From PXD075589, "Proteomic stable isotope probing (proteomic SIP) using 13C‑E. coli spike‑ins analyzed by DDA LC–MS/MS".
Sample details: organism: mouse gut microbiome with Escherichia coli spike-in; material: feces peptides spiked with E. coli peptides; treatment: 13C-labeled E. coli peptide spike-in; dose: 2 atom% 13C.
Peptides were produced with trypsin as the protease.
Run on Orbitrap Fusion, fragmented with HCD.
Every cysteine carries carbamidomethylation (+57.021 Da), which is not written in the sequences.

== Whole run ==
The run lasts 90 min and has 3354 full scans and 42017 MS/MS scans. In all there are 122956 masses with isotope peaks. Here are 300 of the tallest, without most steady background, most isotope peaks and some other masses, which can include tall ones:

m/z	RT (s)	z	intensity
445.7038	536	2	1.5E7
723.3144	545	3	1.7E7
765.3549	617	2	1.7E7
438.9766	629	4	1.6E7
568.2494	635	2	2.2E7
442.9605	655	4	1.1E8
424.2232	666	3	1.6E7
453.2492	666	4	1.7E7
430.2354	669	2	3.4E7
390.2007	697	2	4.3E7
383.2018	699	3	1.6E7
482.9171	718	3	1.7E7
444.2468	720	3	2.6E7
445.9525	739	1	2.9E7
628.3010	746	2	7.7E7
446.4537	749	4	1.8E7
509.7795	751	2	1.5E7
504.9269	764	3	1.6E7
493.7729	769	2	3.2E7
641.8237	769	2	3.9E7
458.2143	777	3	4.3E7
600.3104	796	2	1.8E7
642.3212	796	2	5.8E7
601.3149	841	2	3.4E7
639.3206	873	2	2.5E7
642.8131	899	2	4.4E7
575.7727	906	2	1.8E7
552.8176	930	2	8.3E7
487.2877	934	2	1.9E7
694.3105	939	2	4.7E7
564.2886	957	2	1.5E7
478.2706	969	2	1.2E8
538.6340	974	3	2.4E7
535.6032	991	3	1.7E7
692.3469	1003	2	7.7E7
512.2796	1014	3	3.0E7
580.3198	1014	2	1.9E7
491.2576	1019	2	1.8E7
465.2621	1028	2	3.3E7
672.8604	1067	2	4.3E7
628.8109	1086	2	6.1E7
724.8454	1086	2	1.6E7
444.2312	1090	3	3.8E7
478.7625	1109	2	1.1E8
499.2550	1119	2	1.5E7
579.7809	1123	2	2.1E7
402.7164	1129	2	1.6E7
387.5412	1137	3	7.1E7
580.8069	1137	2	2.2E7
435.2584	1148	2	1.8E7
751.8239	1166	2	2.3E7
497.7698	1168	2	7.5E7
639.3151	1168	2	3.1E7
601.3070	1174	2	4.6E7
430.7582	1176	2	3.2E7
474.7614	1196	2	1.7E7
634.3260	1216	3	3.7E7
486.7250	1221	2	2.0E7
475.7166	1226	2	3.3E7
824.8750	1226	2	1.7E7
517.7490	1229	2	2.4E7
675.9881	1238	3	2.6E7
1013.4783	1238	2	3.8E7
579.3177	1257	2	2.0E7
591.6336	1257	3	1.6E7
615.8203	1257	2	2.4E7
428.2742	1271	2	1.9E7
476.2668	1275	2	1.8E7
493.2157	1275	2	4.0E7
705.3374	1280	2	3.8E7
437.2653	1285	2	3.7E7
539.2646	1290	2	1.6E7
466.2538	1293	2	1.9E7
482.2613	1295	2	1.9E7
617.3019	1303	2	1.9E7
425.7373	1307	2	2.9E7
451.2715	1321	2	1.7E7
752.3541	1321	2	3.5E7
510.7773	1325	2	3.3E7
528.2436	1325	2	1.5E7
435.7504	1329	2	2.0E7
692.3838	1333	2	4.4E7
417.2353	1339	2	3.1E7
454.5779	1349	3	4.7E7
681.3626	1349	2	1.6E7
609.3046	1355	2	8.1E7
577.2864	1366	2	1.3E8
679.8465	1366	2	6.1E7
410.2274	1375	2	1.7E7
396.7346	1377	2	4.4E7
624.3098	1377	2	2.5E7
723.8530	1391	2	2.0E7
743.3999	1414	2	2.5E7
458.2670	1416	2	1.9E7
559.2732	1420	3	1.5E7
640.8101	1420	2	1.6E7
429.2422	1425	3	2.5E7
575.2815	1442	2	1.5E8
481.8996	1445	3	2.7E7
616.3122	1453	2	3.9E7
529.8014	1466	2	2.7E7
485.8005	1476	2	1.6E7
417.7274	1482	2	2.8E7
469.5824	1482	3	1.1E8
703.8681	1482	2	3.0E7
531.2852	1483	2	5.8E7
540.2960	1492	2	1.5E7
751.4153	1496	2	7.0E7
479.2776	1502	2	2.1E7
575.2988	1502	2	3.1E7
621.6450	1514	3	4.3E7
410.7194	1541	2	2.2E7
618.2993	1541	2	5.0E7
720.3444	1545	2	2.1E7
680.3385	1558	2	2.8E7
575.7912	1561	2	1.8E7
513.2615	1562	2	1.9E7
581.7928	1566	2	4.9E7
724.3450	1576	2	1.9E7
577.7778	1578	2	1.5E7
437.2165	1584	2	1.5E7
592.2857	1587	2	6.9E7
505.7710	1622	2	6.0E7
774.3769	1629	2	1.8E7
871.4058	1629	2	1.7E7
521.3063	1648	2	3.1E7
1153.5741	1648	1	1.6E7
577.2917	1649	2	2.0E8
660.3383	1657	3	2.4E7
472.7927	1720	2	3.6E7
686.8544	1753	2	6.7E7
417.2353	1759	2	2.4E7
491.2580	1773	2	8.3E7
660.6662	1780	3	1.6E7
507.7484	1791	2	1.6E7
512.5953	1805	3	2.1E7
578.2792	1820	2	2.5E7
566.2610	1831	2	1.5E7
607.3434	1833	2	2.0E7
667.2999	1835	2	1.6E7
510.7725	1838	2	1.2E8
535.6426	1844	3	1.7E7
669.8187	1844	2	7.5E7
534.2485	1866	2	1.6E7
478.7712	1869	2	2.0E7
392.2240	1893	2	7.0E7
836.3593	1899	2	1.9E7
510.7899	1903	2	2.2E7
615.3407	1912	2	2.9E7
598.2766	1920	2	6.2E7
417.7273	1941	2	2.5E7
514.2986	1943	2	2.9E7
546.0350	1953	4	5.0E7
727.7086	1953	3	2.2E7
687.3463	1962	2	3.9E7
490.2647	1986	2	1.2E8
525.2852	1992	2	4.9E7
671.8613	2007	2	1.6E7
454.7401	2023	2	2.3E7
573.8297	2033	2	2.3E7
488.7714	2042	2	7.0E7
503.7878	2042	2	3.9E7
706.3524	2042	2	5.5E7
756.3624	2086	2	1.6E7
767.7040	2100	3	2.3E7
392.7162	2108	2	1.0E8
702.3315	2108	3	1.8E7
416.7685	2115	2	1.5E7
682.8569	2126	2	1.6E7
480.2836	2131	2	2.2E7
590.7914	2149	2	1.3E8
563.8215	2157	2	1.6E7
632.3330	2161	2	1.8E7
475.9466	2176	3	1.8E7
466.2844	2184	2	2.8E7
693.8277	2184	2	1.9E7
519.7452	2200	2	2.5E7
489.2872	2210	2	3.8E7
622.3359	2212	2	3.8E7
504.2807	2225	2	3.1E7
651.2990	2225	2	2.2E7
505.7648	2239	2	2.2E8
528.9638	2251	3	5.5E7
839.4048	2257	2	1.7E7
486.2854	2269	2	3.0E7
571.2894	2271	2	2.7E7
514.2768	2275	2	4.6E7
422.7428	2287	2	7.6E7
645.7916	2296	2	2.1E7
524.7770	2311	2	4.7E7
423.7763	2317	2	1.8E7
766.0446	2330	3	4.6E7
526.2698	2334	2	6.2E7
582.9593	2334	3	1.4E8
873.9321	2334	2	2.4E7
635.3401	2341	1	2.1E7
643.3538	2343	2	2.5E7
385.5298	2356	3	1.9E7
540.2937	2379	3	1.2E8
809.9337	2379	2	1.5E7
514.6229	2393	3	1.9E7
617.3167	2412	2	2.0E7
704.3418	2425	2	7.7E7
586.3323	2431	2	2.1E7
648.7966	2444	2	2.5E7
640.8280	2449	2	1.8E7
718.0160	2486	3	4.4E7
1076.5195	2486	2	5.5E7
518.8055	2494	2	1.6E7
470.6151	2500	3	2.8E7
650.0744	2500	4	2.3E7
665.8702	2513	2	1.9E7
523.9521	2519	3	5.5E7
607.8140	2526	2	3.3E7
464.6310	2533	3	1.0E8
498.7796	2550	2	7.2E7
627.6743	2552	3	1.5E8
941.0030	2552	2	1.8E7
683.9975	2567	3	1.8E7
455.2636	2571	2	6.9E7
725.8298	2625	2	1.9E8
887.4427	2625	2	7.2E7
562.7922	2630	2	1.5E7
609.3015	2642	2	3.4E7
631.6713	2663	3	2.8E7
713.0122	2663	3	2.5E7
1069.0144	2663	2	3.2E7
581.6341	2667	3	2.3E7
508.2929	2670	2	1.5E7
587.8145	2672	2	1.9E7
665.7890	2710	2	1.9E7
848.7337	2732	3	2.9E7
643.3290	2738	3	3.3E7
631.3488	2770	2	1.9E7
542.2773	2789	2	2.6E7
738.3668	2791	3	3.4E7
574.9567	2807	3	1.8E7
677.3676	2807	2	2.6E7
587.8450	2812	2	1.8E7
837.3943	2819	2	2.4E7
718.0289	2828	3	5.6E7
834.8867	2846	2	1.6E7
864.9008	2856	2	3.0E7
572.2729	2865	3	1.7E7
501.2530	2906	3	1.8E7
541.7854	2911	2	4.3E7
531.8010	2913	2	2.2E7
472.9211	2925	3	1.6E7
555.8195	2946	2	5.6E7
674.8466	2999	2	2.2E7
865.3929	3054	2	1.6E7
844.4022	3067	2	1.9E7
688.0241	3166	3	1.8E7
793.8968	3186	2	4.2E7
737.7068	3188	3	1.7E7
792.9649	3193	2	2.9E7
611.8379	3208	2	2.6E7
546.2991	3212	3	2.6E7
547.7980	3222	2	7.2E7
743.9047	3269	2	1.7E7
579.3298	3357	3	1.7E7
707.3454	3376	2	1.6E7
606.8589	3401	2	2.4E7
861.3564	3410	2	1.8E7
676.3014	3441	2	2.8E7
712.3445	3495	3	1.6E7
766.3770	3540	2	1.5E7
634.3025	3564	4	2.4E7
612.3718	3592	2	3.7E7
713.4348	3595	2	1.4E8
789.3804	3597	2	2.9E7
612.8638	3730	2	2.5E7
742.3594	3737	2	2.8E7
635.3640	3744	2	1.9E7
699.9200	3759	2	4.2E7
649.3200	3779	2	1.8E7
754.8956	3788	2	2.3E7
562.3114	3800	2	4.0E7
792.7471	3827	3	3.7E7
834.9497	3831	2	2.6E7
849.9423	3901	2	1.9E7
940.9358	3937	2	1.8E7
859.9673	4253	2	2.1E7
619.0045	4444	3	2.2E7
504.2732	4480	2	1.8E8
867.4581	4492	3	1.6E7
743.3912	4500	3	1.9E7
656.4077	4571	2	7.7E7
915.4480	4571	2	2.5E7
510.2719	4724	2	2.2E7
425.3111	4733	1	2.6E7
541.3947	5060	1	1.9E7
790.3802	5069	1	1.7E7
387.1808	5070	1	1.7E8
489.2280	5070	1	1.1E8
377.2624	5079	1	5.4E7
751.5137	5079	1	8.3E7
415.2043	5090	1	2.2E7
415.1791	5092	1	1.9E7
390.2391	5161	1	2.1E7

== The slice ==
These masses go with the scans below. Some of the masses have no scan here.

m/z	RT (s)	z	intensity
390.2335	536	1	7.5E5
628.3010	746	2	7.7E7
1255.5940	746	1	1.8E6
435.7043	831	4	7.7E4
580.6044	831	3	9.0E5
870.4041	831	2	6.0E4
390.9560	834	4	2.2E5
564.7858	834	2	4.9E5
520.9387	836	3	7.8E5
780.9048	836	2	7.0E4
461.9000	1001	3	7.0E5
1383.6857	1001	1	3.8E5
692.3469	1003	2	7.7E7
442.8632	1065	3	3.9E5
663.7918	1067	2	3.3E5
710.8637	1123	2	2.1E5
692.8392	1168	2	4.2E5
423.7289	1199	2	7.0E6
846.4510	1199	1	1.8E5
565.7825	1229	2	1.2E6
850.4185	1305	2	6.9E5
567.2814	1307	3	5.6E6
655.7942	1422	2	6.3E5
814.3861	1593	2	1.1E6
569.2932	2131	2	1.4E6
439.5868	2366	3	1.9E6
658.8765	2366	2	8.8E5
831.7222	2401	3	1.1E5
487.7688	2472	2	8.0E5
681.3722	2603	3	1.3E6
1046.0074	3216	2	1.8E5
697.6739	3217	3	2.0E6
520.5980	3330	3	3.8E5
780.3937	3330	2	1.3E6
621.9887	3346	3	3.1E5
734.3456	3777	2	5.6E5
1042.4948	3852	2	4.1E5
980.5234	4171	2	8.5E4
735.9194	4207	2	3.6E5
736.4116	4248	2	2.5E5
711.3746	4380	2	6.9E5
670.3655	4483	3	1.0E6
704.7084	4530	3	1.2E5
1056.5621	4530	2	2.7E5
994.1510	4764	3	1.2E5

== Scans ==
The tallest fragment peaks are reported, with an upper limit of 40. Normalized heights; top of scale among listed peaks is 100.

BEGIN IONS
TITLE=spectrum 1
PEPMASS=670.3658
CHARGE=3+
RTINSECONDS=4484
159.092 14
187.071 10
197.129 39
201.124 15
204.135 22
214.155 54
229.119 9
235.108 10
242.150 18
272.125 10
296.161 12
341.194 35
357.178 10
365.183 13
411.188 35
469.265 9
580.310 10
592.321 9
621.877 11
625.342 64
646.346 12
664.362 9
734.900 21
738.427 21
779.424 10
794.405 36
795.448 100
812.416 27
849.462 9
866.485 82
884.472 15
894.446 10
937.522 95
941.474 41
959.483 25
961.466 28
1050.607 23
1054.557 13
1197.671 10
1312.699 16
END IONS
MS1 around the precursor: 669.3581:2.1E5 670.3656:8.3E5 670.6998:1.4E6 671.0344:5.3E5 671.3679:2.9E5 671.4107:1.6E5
Labelled peaks:
ion	m/z
y2 +GK	204.135
y3 +H	341.194
y6 +GNI	625.342
y7 +I	738.427
y8 +G	795.448
y9 +A	866.485
y10 +A	937.522
y10²⁺	469.265
y11 +L	1050.607
y12 +F	1197.671
y13 +D	1312.699
y15²⁺ +GV	734.900
y18²⁺ +ADL	884.472
b3 +AAV	242.150
b9	812.416
b10 +F	959.483
y9-NH3	849.462
b7-H2O	580.310
b9-H2O	794.405
b10-H2O	941.474
b11-H2O	1054.557
a3	214.155
parent-H2O³⁺	664.362
AD internal	187.071
DL-CO internal	201.124
DL internal	229.119
GVD internal	272.125
AVAD internal	357.178
Putative peptide: AAVADLGVDFLAAGIGNIHGK
P(correct): 99%

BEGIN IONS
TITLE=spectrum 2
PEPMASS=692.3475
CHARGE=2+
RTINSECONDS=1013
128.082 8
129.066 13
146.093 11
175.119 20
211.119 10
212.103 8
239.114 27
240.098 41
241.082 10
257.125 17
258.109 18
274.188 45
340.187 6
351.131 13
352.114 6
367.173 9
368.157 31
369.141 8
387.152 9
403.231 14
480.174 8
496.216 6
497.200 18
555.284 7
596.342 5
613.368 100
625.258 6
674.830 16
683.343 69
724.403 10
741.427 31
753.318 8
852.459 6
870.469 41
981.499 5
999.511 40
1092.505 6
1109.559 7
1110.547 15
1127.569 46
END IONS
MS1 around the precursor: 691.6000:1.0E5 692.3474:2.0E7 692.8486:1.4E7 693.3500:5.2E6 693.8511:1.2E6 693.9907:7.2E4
Labelled peaks:
ion	m/z
y1 +R	175.119
y2 +V	274.188
y3 +E	403.231
y5 +PL	613.368
y6 +Q	741.427
y7 +E	870.469
y8 +E	999.511
y9 +Q	1127.569
b2 +QQ	257.125
y5-NH3	596.342
y6-NH3	724.403
y7-H2O	852.459
y8-H2O	981.499
y9-H2O	1109.559
y9-NH3	1110.547
y9-H2O²⁺	555.284
b2-H2O	239.114
b2-NH3	240.098
b3-H2O	367.173
b3-NH3	368.157
b4-H2O	496.216
b4-NH3	497.200
b5-H2O	625.258
b6-H2O	753.318
b9-H2O	1092.505
parent-H2O²⁺	683.343
QE internal	258.109
PLE internal	340.187
QEE-H2O internal	369.141
QEE internal	387.152
Putative peptide: QQQEEQPLEVR
P(correct): 99%

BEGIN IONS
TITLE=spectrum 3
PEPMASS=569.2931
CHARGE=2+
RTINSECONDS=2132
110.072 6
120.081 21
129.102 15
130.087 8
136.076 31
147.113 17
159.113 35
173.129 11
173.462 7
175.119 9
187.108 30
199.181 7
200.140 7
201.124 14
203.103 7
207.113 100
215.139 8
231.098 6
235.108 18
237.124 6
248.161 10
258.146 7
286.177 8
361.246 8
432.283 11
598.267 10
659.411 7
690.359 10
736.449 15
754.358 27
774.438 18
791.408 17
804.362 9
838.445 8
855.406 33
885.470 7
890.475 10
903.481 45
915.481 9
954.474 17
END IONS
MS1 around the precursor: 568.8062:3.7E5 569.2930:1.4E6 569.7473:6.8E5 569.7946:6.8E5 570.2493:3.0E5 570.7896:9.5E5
Labelled peaks: nothing assigned
Putative peptide: none found

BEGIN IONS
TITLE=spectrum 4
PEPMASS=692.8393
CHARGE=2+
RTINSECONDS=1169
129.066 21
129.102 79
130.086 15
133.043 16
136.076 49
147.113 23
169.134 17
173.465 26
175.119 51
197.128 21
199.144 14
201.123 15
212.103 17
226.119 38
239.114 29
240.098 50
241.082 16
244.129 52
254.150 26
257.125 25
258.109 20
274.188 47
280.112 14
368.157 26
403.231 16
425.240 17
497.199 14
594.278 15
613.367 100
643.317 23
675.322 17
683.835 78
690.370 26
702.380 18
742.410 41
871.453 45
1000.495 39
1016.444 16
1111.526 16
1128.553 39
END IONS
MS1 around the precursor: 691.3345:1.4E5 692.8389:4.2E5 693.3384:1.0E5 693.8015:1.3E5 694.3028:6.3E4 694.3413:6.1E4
Against scan 2, the neutral mass is about 0.98 Da heavier. The peaks in common include scan 2's b2, y1, y2, y3 and y5. Moved by the same mass: that scan's y6 to 742.410, y7 to 871.453, y8 to 1000.495, y9 to 1128.553.
Labelled peaks:
ion	m/z
y1 +R	175.119
y2 +V	274.188
y3 +E	403.231
y5 +PL	613.367
y6 +Q[Deamidated]	742.410
y7 +E	871.453
y8 +E	1000.495
y9 +Q	1128.553
b2 +QQ	257.125
y9-NH3	1111.526
b2-H2O	239.114
b2-NH3	240.098
b3-NH3	368.157
b4-NH3	497.199
parent-H2O²⁺	683.835
QE internal	258.109
Putative peptide: QQQEEQ[Deamidated]PLEVR
P(correct): 99%

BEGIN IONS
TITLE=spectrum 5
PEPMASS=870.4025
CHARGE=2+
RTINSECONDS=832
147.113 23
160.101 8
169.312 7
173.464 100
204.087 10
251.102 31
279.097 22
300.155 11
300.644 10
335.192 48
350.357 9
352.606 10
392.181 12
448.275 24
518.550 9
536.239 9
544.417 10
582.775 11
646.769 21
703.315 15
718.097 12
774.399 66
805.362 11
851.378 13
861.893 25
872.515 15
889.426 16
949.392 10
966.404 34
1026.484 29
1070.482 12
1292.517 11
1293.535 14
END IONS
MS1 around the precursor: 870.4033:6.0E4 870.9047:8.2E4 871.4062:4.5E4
Labelled peaks:
ion	m/z
y1 +K	147.113
y3 +ST	335.192
y4 +I	448.275
y7 +PND	774.399
y8 +D	889.426
y9 +H	1026.484
b2 +DY	279.097
b3 +I	392.181
b7	851.378
b8 +D	966.404
b11 +PND	1292.517
b11²⁺	646.769
b12²⁺ +I	703.315
a2	251.102
parent-NH3²⁺	861.893
Putative peptide: DYIANHHDPNDISTK
P(correct): 99%

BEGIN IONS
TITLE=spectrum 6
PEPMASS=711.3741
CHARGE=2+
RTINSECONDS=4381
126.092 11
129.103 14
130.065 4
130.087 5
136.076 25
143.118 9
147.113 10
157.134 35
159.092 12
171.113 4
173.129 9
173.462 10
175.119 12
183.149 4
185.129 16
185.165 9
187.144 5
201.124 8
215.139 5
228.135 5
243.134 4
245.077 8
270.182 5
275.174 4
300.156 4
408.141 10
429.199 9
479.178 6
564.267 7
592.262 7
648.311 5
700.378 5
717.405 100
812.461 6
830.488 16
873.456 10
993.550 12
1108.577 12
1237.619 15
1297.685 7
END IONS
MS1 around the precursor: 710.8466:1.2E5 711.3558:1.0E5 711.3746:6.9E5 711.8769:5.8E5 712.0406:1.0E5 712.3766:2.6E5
Labelled peaks:
ion	m/z
y1 +R	175.119
y6	717.405
y7 +I	830.488
y8 +Y	993.550
y9 +D	1108.577
y10 +E	1237.619
b2 +AI	185.129
b4 +ED	429.199
b5 +Y	592.262
y6-NH3	700.378
a2	157.134
a5	564.267
IE-CO internal	215.139
NL internal	228.135
IE internal	243.134
ED internal	245.077
EDY internal	408.141
immonium Y	136.076
Putative peptide: AIEDYIPFANLR
P(correct): 99%

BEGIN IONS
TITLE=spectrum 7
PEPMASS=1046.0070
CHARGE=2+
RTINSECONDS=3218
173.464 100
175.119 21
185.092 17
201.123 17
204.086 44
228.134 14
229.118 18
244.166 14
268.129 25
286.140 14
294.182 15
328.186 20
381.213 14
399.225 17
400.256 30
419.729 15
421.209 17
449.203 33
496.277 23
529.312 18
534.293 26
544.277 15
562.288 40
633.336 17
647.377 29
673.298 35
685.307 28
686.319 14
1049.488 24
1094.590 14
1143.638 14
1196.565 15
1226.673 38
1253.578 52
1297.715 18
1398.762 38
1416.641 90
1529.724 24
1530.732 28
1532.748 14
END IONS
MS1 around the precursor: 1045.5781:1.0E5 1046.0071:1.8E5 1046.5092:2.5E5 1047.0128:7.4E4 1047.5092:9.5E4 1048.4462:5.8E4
Labelled peaks:
ion	m/z
y2 +FK	294.182
y4 +TT	496.277
y5 +H	633.336
y9	1049.488
y10 +F	1196.565
y11 +G	1253.578
y12 +Y	1416.641
y13 +I	1529.724
b4	399.225
b5 +Y	562.288
b4-H2O	381.213
b5-H2O	544.277
a5	534.293
PST-H2O internal	268.129
PST internal	286.140
PSTY internal	449.203
y13+i	1530.732
Putative peptide: LPSTYIYGFGETEHTTFK
P(correct): 98%

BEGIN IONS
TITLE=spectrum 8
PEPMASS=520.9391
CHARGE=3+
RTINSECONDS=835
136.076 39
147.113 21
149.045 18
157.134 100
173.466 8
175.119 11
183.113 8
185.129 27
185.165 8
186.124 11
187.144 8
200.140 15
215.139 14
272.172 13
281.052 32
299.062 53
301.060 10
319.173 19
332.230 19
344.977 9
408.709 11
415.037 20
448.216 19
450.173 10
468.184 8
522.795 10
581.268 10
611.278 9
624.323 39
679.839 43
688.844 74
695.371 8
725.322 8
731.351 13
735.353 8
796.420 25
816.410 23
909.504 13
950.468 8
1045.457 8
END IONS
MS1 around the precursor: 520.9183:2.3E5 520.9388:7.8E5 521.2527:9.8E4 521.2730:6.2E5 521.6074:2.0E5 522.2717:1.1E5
Labelled peaks:
ion	m/z
y1 +K	147.113
y3 +GK	332.230
y6 +TFD	695.371
y7 +T	796.420
y8 +I	909.504
y12²⁺	624.323
y13²⁺ +E	688.844
b2 +AL	185.129
y13-H2O²⁺	679.839
a2	157.134
GK internal	186.124
IT-CO internal	187.144
IT internal	215.139
FDGK internal	448.216
Putative peptide: ALEGGSHITTFDGKK
P(correct): 99%

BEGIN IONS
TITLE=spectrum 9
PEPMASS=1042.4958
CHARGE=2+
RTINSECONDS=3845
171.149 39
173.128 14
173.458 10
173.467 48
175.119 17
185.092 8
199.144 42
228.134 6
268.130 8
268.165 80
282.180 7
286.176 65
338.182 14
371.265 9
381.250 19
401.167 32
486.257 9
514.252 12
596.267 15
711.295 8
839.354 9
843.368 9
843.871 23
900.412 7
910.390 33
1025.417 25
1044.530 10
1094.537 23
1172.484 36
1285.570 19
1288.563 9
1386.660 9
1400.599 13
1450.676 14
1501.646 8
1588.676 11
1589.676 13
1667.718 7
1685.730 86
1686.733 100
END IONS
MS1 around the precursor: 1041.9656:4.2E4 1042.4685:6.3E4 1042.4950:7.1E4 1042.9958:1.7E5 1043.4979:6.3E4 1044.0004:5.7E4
Labelled peaks:
ion	m/z
y1 +R	175.119
y2 +Y	338.182
y4 +EE	596.267
y5 +D	711.295
y6 +Q	839.354
y7 +A	910.390
y8 +D	1025.417
y9 +F	1172.484
y10 +I	1285.570
y11 +D	1400.599
y12 +T	1501.646
y13 +S	1588.676
y14 +P	1685.730
y14²⁺	843.368
b2 +VV	199.144
b3 +S	286.176
y14-H2O	1667.718
b3-H2O	268.165
b4-H2O	381.250
a2	171.149
PS internal	185.092
PSTD internal	401.167
PSTDI internal	514.252
y13+i	1589.676
y14+i	1686.733
Putative peptide: VVSLPSTDIFDAQDEEYR
P(correct): 99%

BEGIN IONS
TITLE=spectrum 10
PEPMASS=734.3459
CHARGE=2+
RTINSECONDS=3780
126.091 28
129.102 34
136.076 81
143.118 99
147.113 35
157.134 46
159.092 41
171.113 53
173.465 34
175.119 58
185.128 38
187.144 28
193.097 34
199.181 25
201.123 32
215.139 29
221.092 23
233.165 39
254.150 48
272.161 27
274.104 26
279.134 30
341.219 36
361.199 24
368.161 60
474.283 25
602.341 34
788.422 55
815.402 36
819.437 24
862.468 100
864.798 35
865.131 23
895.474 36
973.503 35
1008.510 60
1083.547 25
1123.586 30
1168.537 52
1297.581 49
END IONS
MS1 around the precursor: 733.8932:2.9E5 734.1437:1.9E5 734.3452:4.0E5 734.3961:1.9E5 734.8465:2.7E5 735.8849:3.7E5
Labelled peaks:
ion	m/z
y1 +R	175.119
y2 +W	361.199
y3 +L	474.283
y4 +Q	602.341
y5 +W	788.422
y7 +GY	1008.510
y8 +C	1168.537
y9 +E	1297.581
b2 +AV	171.113
a2	143.118
a3	272.161
GY-CO internal	193.097
GY internal	221.092
immonium Y	136.076
immonium W	159.092
Putative peptide: AVECGYWQLWR
P(correct): 75%

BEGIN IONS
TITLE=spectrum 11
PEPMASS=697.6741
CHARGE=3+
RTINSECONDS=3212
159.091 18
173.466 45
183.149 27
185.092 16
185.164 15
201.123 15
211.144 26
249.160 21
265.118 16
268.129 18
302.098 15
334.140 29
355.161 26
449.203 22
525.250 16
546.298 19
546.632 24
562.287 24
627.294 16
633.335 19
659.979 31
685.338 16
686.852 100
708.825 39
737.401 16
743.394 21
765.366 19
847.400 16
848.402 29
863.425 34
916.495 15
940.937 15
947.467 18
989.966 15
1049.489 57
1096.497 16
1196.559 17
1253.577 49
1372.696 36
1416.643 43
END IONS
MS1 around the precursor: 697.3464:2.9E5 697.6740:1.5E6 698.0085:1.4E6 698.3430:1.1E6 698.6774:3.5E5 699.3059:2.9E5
Same neutral mass as scan 7, at another charge and at about the same time. The peaks in common include scan 7's b5, y5, y9, y10, y11 and y12.
Labelled peaks:
ion	m/z
y5	633.335
y7 +TE	863.425
y9 +GE	1049.489
y9²⁺	525.250
y10 +F	1196.559
y11 +G	1253.577
y11²⁺	627.294
y12 +Y	1416.643
y12²⁺	708.825
y13²⁺ +I	765.366
y16²⁺ +STY	940.937
y17³⁺ +P	659.979
b2 +LP	211.144
b5 +STY	562.287
a2	183.149
FGE internal	334.140
PSTY internal	449.203
Putative peptide: LPSTYIYGFGETEHTTFK
P(correct): 90%

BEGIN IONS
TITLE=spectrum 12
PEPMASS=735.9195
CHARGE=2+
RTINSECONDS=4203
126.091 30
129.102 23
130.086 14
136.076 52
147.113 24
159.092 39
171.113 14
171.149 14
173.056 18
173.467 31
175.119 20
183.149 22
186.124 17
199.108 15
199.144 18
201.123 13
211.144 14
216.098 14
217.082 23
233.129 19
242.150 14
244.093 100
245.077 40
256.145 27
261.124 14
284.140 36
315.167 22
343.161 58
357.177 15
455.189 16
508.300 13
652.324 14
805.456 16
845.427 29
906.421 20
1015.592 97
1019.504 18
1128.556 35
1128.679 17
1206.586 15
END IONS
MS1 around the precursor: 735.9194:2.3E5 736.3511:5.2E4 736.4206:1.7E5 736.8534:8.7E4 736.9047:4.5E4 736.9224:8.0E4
Labelled peaks:
ion	m/z
y1 +K	147.113
y7	805.456
y9 +PI	1015.592
y9²⁺	508.300
y10 +L	1128.679
b2 +DG	173.056
b3 +A	244.093
b4 +V	343.161
y1-H2O	129.102
y1-NH3	130.086
a3	216.098
a4	315.167
Putative peptide: DGAVLPIIQVNGFK
P(correct): 90%

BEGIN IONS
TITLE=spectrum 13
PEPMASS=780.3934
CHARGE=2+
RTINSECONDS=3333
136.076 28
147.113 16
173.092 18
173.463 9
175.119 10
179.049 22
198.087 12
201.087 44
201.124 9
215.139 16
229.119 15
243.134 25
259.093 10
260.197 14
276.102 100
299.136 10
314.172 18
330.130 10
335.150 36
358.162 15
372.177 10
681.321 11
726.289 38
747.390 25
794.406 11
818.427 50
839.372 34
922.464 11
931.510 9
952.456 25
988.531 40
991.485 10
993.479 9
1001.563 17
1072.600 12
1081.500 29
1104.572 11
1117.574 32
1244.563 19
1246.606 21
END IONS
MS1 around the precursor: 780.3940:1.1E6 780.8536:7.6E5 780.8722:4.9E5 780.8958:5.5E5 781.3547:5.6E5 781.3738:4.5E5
Labelled peaks:
ion	m/z
y1 +K	147.113
y2 +I	260.197
y7	747.390
y8 +A	818.427
y9 +I	931.510
y10 +G	988.531
y11 +E	1117.574
b2 +AE	201.087
b3 +L	314.172
a2	173.092
AEE internal	330.130
ELE internal	372.177
Putative peptide: AELEEGIASAEEAIK
P(correct): 99%

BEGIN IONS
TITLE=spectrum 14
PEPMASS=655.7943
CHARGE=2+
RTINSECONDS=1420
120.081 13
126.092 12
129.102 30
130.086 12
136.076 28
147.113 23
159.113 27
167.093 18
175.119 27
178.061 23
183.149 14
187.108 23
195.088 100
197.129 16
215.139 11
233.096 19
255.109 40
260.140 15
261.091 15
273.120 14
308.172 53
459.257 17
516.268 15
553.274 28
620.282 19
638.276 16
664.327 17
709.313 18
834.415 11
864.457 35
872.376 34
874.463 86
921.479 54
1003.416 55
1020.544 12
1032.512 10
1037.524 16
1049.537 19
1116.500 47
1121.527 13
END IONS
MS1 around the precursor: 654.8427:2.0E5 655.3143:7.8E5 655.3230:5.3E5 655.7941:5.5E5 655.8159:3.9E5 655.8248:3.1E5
Labelled peaks:
ion	m/z
y1 +R	175.119
y5	709.313
y6 +Y	872.376
y7 +M	1003.416
y8 +L	1116.500
b2 +GH	195.088
b3 +L	308.172
a2	167.093
immonium Y	136.076
Putative peptide: GHLMYTLCCR
P(correct): 99%
Looks chimeric with: MEQGPLTGSYAR, charge 2, m/z 655.31; its peaks: b2 261.091, y5 553.274, y8 864.457, y9 921.479, y10 1049.537

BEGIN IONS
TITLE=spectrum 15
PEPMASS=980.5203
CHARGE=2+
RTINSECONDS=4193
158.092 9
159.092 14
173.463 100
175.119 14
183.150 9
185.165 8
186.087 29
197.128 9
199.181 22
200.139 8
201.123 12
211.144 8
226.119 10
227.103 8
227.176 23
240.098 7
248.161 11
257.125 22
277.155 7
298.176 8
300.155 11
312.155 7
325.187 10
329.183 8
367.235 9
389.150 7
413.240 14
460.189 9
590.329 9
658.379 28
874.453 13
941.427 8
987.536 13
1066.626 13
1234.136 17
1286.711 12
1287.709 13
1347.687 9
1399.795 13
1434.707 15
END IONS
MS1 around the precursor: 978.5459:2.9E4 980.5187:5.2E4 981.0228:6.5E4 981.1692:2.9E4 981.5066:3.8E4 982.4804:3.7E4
Labelled peaks:
ion	m/z
y2 +TK	248.161
y6	658.379
y8 +SE	874.453
y9 +L	987.536
y12 +SCI	1347.687
y13 +S	1434.707
b2 +LI	227.176
b4 +AD	413.240
a2	199.181
IAD internal	300.155
PVD internal	312.155
Putative peptide: LIADLSSCILSEPVDVTK
P(correct): 90%

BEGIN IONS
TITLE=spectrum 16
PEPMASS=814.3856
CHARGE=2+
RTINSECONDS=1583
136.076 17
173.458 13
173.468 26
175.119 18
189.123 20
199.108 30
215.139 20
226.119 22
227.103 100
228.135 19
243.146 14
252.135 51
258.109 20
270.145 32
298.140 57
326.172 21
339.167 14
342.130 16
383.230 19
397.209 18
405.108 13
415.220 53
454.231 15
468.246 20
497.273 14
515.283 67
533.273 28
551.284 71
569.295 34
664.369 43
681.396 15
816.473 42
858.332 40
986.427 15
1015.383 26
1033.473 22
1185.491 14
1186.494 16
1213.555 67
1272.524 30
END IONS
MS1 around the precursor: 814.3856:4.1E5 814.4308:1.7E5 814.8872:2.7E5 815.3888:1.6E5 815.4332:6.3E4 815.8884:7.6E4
Labelled peaks:
ion	m/z
y2 +AV	189.123
y4 +PE	415.220
b2 +IN	228.135
b6	681.396
b10	1213.555
y4-H2O	397.209
b6-NH3	664.369
PEA internal	298.140
PEV internal	326.172
EDP internal	342.130
CED internal	405.108
PEVQ internal	454.231
Putative peptide: INKPEVQCEDPEAV
P(correct): 90%

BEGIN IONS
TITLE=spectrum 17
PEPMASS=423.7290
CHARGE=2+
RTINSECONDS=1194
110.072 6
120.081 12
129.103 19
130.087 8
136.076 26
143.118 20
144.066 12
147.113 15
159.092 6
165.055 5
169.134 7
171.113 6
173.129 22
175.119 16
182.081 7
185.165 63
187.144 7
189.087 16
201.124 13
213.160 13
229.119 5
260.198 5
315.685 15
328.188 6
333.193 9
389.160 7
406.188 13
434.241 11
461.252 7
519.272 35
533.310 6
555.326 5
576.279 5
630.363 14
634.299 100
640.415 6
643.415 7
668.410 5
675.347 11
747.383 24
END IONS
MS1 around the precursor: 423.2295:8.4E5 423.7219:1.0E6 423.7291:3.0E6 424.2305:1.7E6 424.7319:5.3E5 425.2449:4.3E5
Labelled peaks:
ion	m/z
y1 +R	175.119
y3 +CA	406.188
y4 +I	519.272
y5 +D	634.299
y6 +L	747.383
b2 +VL	213.160
b3 +D	328.188
y3-NH3	389.160
a2	185.165
LD-CO internal	201.124
LD internal	229.119
Putative peptide: VLDICAR
P(correct): 85%

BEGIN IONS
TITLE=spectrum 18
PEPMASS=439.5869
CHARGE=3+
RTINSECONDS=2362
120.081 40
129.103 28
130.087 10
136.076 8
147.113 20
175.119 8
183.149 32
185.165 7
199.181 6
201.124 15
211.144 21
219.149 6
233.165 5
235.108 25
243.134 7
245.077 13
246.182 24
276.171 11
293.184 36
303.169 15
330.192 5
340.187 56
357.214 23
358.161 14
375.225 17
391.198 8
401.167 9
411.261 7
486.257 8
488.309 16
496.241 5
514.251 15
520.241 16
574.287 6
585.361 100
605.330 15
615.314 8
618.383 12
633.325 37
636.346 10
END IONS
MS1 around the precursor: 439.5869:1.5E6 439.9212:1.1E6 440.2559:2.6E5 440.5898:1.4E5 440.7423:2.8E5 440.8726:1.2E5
Labelled peaks:
ion	m/z
y1 +K	147.113
y2 +V	246.182
y3 +E	375.225
y4 +I	488.309
y5 +P	585.361
y5²⁺	293.184
b2 +FK	276.171
b3 +D	391.198
b4 +E	520.241
b5 +I	633.325
y1-H2O	129.103
y1-NH3	130.087
y3-H2O	357.214
b5-H2O	615.314
a5	605.330
PI-CO internal	183.149
PI internal	211.144
EI internal	243.134
DE internal	245.077
PIE internal	340.187
DEI internal	358.161
KDEI internal	486.257
immonium F	120.081
Putative peptide: FKDEIVPIEVK
P(correct): 99%

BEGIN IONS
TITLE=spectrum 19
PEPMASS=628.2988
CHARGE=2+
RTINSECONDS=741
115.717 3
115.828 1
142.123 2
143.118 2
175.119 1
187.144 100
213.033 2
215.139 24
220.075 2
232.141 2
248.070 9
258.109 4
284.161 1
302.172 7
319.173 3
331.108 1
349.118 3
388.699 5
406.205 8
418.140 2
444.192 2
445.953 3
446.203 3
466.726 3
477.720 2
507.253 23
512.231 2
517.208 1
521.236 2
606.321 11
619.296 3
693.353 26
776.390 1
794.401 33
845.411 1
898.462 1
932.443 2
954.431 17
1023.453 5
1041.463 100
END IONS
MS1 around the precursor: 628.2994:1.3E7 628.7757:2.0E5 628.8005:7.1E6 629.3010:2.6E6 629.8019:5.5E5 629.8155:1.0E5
Labelled peaks:
ion	m/z
y1 +R	175.119
y2 +G	232.141
y3 +S	319.173
y4 +S	406.205
y5 +T	507.253
y6 +V	606.321
y7 +S	693.353
y8 +T	794.401
y9 +C	954.431
y9²⁺	477.720
y10 +S	1041.463
y10²⁺	521.236
b2 +TI	215.139
b3 +S	302.172
y8-H2O	776.390
y8-H2O²⁺	388.699
y10-H2O	1023.453
y10-H2O²⁺	512.231
b3-H2O	284.161
b4-H2O	444.192
a2	187.144
parent-H2O²⁺	619.296
SC-CO internal	220.075
SC internal	248.070
SCT-H2O internal	331.108
SCT internal	349.118
Putative peptide: TISCTSVTSSGR
P(correct): 99%

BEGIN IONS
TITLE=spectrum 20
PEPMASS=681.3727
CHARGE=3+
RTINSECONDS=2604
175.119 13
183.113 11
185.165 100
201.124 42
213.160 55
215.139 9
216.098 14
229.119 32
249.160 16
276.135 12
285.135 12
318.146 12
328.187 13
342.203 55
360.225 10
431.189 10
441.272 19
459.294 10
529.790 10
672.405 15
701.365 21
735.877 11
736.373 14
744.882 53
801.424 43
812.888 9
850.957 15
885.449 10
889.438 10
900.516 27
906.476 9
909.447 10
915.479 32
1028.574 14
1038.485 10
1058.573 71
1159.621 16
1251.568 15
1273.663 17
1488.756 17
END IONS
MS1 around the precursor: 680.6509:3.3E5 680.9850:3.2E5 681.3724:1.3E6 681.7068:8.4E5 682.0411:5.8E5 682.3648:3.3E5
Labelled peaks:
ion	m/z
y9	1058.573
y9²⁺	529.790
y10 +T	1159.621
y11 +N	1273.663
y13²⁺ +GA	701.365
y14 +S	1488.756
y14²⁺	744.882
y15²⁺ +I	801.424
y16²⁺ +V	850.957
y17²⁺ +E	915.479
b2 +LV	213.160
b3 +E	342.203
b4 +V	441.272
y14-H2O²⁺	735.877
y14-NH3²⁺	736.373
y17-H2O²⁺	906.476
a2	185.165
IS-H2O internal	183.113
IS internal	201.124
TI internal	215.139
NT internal	216.098
VE internal	229.119
VEV internal	328.187
Putative peptide: LVEVISGANTPDEVKETIK
P(correct): 90%

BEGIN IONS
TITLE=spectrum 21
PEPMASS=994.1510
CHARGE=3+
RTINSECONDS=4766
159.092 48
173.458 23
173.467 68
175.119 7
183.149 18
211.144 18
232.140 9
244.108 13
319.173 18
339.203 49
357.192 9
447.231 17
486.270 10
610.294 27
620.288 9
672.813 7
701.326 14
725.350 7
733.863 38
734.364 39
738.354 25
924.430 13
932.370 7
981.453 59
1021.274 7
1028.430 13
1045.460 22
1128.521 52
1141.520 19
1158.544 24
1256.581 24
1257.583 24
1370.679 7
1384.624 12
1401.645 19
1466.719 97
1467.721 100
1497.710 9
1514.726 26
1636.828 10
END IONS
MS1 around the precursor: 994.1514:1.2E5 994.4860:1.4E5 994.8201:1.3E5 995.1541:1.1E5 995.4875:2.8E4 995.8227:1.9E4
Labelled peaks:
ion	m/z
y1 +R	175.119
y2 +G	232.140
y3 +S	319.173
y4 +Q	447.231
y5 +Y	610.294
y6 +Q	738.354
y7 +W	924.430
y8 +G	981.453
y9 +F	1128.521
y10 +Q	1256.581
y12 +PL	1466.719
y12²⁺	733.863
y14 +GL	1636.828
b8	932.370
b9 +L	1045.460
b10 +L	1158.544
b12 +WG	1401.645
b13 +L	1514.726
y12-NH3²⁺	725.350
b9-NH3	1028.430
b10-NH3	1141.520
b12-NH3	1384.624
b13-NH3	1497.710
LP-CO internal	183.149
LP internal	211.144
WG internal	244.108
PLQ internal	339.203
LWG internal	357.192
PLQF internal	486.270
immonium W	159.092
y12²⁺+i	734.364
y10+i	1257.583
y12+i	1467.721
Putative peptide: YGPENEQNLLWGLPLQFGWQYQSGR
P(correct): 99%

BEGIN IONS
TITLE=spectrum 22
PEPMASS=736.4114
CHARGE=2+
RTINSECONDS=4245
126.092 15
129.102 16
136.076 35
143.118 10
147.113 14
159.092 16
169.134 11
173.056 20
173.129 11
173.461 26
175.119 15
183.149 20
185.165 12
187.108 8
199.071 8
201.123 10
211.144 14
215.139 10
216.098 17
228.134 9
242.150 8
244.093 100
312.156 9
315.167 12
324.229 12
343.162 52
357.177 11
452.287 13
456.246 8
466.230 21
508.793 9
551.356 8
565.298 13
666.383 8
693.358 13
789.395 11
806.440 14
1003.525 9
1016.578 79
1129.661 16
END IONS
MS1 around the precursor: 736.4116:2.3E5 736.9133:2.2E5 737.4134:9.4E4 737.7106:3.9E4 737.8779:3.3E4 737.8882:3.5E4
Relative to scan 12, the neutral mass is about 0.98 Da heavier. The peaks in common include that scan's b2, b3, b4 and y1. Moved by the same mass, divided by the ion's charge: scan 12's y7 to 806.440, y9 to 1016.578, y9²⁺ to 508.793, y10 to 1129.661.
Labelled peaks:
ion	m/z
y1 +K	147.113
y4 +N[Deamidated]GF	466.230
y5 +V	565.298
y6 +Q	693.358
y7 +I	806.440
y9 +PI	1016.578
y9²⁺	508.793
y10 +L	1129.661
b2 +DG	173.056
b3 +A	244.093
b4 +V	343.162
b5 +L	456.246
b7 +PI	666.383
y1-H2O	129.102
a3	216.098
a4	315.167
LP-CO internal	183.149
LP internal	211.144
QV internal	228.134
IQ internal	242.150
LPI internal	324.229
PIIQ internal	452.287
PIIQV internal	551.356
Putative peptide: DGAVLPIIQVN[Deamidated]GFK
P(correct): 95%

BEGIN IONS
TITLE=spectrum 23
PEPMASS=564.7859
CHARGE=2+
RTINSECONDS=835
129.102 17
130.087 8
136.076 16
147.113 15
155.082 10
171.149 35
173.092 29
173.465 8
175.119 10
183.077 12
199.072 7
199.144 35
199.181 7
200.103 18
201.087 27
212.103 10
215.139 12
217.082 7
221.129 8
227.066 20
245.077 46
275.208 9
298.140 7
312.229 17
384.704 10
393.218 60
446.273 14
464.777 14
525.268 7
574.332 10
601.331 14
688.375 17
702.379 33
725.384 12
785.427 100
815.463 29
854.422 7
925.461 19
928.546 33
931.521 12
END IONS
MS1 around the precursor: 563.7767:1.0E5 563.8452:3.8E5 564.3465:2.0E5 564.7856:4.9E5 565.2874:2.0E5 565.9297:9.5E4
Labelled peaks:
ion	m/z
y1 +R	175.119
y4 +GTI	446.273
y5 +Q	574.332
y6 +N	688.375
y7 +P	785.427
y7²⁺	393.218
b2 +ED	245.077
y7-NH3²⁺	384.704
b2-H2O	227.066
a2	217.082
Putative peptide: EDVPNQGTIR
P(correct): 99%

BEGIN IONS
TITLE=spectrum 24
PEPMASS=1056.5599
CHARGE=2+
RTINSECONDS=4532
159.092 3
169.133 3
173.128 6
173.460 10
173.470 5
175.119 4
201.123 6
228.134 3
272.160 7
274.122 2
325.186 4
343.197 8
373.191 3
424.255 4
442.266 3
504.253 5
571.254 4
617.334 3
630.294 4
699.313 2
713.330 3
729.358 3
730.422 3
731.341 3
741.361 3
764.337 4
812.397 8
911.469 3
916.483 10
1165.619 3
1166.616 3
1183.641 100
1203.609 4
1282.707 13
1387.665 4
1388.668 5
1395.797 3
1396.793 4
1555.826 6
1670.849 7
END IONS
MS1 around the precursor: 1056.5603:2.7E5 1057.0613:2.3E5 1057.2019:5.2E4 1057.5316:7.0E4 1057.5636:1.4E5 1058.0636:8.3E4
Labelled peaks:
ion	m/z
y1 +R	175.119
y5	504.253
y6 +I	617.334
y7 +I	730.422
y9 +GE	916.483
y12 +PGI	1183.641
y13 +V	1282.707
y14 +L	1395.797
y15 +C	1555.826
y16 +D	1670.849
b2 +TV	201.123
b3 +A	272.160
b4 +A	343.197
b5 +V	442.266
y12-H2O	1165.619
y12-NH3	1166.616
b4-H2O	325.186
b5-H2O	424.255
b7-H2O	699.313
b8-H2O	812.397
b9-H2O	911.469
a2	173.128
GIG internal	228.134
CL internal	274.122
CLV internal	373.191
y14+i	1396.793
Putative peptide: TVAAVDCLVPGIGEIIGGSQR
P(correct): 99%

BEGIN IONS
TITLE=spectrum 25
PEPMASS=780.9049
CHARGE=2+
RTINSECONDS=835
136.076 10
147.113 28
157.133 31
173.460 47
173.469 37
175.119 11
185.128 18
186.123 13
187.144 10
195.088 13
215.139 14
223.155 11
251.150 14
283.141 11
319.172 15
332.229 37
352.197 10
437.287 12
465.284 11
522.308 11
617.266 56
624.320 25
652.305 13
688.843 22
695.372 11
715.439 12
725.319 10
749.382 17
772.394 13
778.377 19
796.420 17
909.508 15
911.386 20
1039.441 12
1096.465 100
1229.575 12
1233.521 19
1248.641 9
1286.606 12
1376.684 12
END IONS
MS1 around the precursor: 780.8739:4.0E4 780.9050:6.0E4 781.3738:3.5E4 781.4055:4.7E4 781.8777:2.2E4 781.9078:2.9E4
The same neutral mass as scan 8, at another charge and at about the same time. Recurring here: that scan's b2, y1, y3, y6, y7, y8, y12²⁺ and y13²⁺.
Labelled peaks:
ion	m/z
y1 +K	147.113
y3 +GK	332.229
y6 +TFD	695.372
y7 +T	796.420
y8 +I	909.508
y12²⁺	624.320
y13 +E	1376.684
y13²⁺	688.843
b2 +AL	185.128
b7	652.305
b12	1229.575
b13 +G	1286.606
a2	157.133
parent-NH3²⁺	772.394
HIT internal	352.197
Putative peptide: ALEGGSHITTFDGKK
P(correct): 99%

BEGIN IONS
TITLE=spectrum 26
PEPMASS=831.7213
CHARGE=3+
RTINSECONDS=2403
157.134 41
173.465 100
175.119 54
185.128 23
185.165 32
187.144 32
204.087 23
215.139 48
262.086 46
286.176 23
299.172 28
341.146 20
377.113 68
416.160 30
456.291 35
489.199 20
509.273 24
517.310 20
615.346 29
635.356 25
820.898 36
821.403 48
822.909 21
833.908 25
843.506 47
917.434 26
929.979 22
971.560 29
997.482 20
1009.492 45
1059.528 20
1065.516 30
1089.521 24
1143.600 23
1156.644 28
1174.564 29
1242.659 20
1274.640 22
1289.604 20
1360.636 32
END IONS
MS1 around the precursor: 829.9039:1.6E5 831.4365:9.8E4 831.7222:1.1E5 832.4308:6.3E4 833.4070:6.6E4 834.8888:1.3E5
Labelled peaks: nothing assigned
Putative peptide: not identified

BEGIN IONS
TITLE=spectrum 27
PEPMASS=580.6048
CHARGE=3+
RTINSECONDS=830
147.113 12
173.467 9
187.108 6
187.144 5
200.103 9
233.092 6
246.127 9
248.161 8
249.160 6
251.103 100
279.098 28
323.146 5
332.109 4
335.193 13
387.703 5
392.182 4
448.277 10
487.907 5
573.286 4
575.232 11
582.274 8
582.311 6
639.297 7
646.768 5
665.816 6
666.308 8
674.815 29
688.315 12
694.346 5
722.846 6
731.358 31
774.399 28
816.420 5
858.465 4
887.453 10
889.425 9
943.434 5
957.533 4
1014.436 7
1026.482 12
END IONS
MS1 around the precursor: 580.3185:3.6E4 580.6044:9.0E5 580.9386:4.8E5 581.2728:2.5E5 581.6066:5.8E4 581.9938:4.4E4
The same neutral mass as scan 5, at another charge and at about the same time. Recurring here: scan 5's b3, b11²⁺, y1, y3, y4, y7, y8 and y9.
Labelled peaks:
ion	m/z
y1 +K	147.113
y2 +T	248.161
y3 +S	335.193
y4 +I	448.277
y7 +PND	774.399
y7²⁺	387.703
y8 +D	889.425
y9 +H	1026.482
y10²⁺ +H	582.274
y11²⁺ +N	639.297
y12²⁺ +A	674.815
y13²⁺ +I	731.358
y13³⁺	487.907
b2 +DY	279.098
b3 +I	392.182
b11²⁺	646.768
y12-H2O²⁺	665.816
y12-NH3²⁺	666.308
y13-NH3²⁺	722.846
a2	251.103
ANH internal	323.146
Putative peptide: DYIANHHDPNDISTK
P(correct): 99%

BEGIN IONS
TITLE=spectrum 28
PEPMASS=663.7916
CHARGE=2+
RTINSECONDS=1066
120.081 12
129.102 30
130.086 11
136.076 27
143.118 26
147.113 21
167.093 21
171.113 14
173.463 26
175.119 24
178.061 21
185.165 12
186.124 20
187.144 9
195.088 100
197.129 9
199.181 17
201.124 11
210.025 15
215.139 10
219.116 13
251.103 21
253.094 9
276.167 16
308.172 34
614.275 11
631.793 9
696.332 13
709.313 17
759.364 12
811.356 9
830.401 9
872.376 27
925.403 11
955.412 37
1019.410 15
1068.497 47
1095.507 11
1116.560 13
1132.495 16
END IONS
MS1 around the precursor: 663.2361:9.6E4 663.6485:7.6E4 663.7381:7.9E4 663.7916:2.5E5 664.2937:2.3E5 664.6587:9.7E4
Against scan 14, this peptide measures about 15.99 Da heavier. Recurring here: that scan's b2, b3, y1, y5 and y6. Shifted by that mass: scan 14's y7 to 1019.410, y8 to 1132.495.
Labelled peaks:
ion	m/z
y1 +R	175.119
y5	709.313
y6 +Y	872.376
y7 +M[Oxidation]	1019.410
y8 +L	1132.495
b2 +GH	195.088
b3 +L	308.172
y7-CH4SO	955.412
y8-CH4SO	1068.497
a2	167.093
parent-CH4SO²⁺	631.793
immonium Y	136.076
Putative peptide: GHLM[Oxidation]YTLCCR
P(correct): 99%

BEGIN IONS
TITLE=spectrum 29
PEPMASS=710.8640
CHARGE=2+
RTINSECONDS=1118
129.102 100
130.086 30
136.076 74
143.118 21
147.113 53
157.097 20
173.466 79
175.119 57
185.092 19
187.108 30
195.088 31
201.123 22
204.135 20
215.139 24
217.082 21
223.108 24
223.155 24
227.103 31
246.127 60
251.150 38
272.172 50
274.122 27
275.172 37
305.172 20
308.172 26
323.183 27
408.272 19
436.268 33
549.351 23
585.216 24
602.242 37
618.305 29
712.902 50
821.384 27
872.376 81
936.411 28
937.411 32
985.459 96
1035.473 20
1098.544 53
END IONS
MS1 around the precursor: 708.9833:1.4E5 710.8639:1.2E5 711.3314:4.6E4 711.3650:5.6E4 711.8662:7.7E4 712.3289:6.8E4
Labelled peaks:
ion	m/z
y1 +R	175.119
y6	872.376
y7 +L	985.459
y8 +L	1098.544
y9²⁺ +H	618.305
b3 +KGH	323.183
b4 +L	436.268
b5 +L	549.351
b3-H2O	305.172
a4	408.272
GHL internal	308.172
immonium Y	136.076
Putative peptide: KGHLLYTLCCR
P(correct): 50%
Competing matches: KGHLIYTLCCR (50%)
These differ only by I and L, which have the same mass.

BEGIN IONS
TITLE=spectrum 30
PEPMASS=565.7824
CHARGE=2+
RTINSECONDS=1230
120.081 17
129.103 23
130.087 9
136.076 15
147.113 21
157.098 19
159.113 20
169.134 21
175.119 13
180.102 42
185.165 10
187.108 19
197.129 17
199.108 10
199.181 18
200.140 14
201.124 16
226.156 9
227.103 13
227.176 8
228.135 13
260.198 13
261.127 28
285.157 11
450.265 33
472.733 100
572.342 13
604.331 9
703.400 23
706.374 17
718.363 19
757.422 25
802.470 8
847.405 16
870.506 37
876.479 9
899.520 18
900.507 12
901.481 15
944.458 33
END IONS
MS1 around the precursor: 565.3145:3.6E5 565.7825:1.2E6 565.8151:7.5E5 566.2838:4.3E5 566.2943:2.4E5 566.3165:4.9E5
Labelled peaks:
ion	m/z
y1 +K	147.113
y2 +L	260.198
y6	718.363
y7 +E	847.405
y8 +P	944.458
y8²⁺	472.733
b2 +VS	187.108
y1-H2O	129.103
y1-NH3	130.087
a2	159.113
Putative peptide: VSPEEAEELK
P(correct): 99%

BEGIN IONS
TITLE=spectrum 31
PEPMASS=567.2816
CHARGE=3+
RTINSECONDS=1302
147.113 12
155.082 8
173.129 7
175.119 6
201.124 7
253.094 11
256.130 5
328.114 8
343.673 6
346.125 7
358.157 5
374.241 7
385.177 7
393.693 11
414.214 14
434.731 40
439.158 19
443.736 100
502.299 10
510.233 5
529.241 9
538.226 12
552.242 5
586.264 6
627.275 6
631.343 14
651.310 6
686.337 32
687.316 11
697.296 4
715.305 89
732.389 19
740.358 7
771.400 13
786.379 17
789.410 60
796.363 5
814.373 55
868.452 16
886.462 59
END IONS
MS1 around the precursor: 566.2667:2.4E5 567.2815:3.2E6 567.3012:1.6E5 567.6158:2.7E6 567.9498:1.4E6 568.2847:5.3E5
Labelled peaks:
ion	m/z
y1 +K	147.113
y3 +NL	374.241
y4 +Q	502.299
y5 +E	631.343
y6 +T	732.389
y7 +G	789.410
y8 +P	886.462
y8²⁺	443.736
b3 +YLH	414.214
b4 +D	529.241
b5 +G	586.264
b6 +E	715.305
b6²⁺	358.157
b7 +V	814.373
y7-H2O	771.400
y8-H2O	868.452
y8-H2O²⁺	434.731
b6-H2O	697.296
b7-H2O	796.363
a6	687.316
a7	786.379
PG internal	155.082
HD internal	253.094
PGT internal	256.130
HDGE internal	439.158
PGTEQN internal	627.275
Putative peptide: YLHDGEVPGTEQNLK
P(correct): 99%

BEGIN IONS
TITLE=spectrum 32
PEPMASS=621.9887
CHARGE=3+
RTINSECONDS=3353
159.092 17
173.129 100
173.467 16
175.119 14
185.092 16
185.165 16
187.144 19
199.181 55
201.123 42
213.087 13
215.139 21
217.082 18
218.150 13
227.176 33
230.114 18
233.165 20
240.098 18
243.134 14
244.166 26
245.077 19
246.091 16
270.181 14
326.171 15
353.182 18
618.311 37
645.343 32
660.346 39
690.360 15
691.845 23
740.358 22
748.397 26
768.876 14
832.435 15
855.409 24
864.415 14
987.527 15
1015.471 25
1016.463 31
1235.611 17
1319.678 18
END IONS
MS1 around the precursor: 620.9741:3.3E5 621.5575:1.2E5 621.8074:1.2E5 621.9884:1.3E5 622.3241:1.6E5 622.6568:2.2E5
Labelled peaks: nothing assigned
Putative peptide: none found

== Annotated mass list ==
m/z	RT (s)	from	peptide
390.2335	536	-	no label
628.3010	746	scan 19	TISCTSVTSSGR
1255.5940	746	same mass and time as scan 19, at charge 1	TISCTSVTSSGR
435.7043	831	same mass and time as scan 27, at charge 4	DYIANHHDPNDISTK
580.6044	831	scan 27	DYIANHHDPNDISTK
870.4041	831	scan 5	DYIANHHDPNDISTK
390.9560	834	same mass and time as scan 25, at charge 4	ALEGGSHITTFDGKK
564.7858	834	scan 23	EDVPNQGTIR
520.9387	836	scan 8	ALEGGSHITTFDGKK
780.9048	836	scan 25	ALEGGSHITTFDGKK
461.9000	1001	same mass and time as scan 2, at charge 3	QQQEEQPLEVR
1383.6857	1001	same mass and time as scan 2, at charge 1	QQQEEQPLEVR
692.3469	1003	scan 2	QQQEEQPLEVR
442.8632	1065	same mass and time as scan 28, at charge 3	GHLM[Oxidation]YTLCCR
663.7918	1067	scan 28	GHLM[Oxidation]YTLCCR
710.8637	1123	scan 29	KGHLLYTLCCR (I or L uncertain)
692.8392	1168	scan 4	QQQEEQ[Deamidated]PLEVR
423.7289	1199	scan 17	VLDICAR
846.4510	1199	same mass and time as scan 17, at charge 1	VLDICAR
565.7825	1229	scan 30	VSPEEAEELK
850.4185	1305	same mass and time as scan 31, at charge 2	YLHDGEVPGTEQNLK
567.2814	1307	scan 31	YLHDGEVPGTEQNLK
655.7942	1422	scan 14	GHLMYTLCCR
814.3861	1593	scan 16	INKPEVQCEDPEAV
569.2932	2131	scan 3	no label
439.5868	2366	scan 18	FKDEIVPIEVK
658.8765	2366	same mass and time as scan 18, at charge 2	FKDEIVPIEVK
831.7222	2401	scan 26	no label
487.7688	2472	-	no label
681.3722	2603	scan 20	LVEVISGANTPDEVKETIK
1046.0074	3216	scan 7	LPSTYIYGFGETEHTTFK
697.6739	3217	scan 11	LPSTYIYGFGETEHTTFK
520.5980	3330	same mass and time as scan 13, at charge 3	AELEEGIASAEEAIK
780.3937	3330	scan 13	AELEEGIASAEEAIK
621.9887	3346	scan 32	no label
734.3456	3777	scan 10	AVECGYWQLWR (uncertain)
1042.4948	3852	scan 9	VVSLPSTDIFDAQDEEYR
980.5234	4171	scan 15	LIADLSSCILSEPVDVTK
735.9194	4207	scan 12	DGAVLPIIQVNGFK
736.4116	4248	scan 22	DGAVLPIIQVN[Deamidated]GFK
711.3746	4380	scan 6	AIEDYIPFANLR
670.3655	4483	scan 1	AAVADLGVDFLAAGIGNIHGK
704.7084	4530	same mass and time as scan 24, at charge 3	TVAAVDCLVPGIGEIIGGSQR
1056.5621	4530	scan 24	TVAAVDCLVPGIGEIIGGSQR
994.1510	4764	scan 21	YGPENEQNLLWGLPLQFGWQYQSGR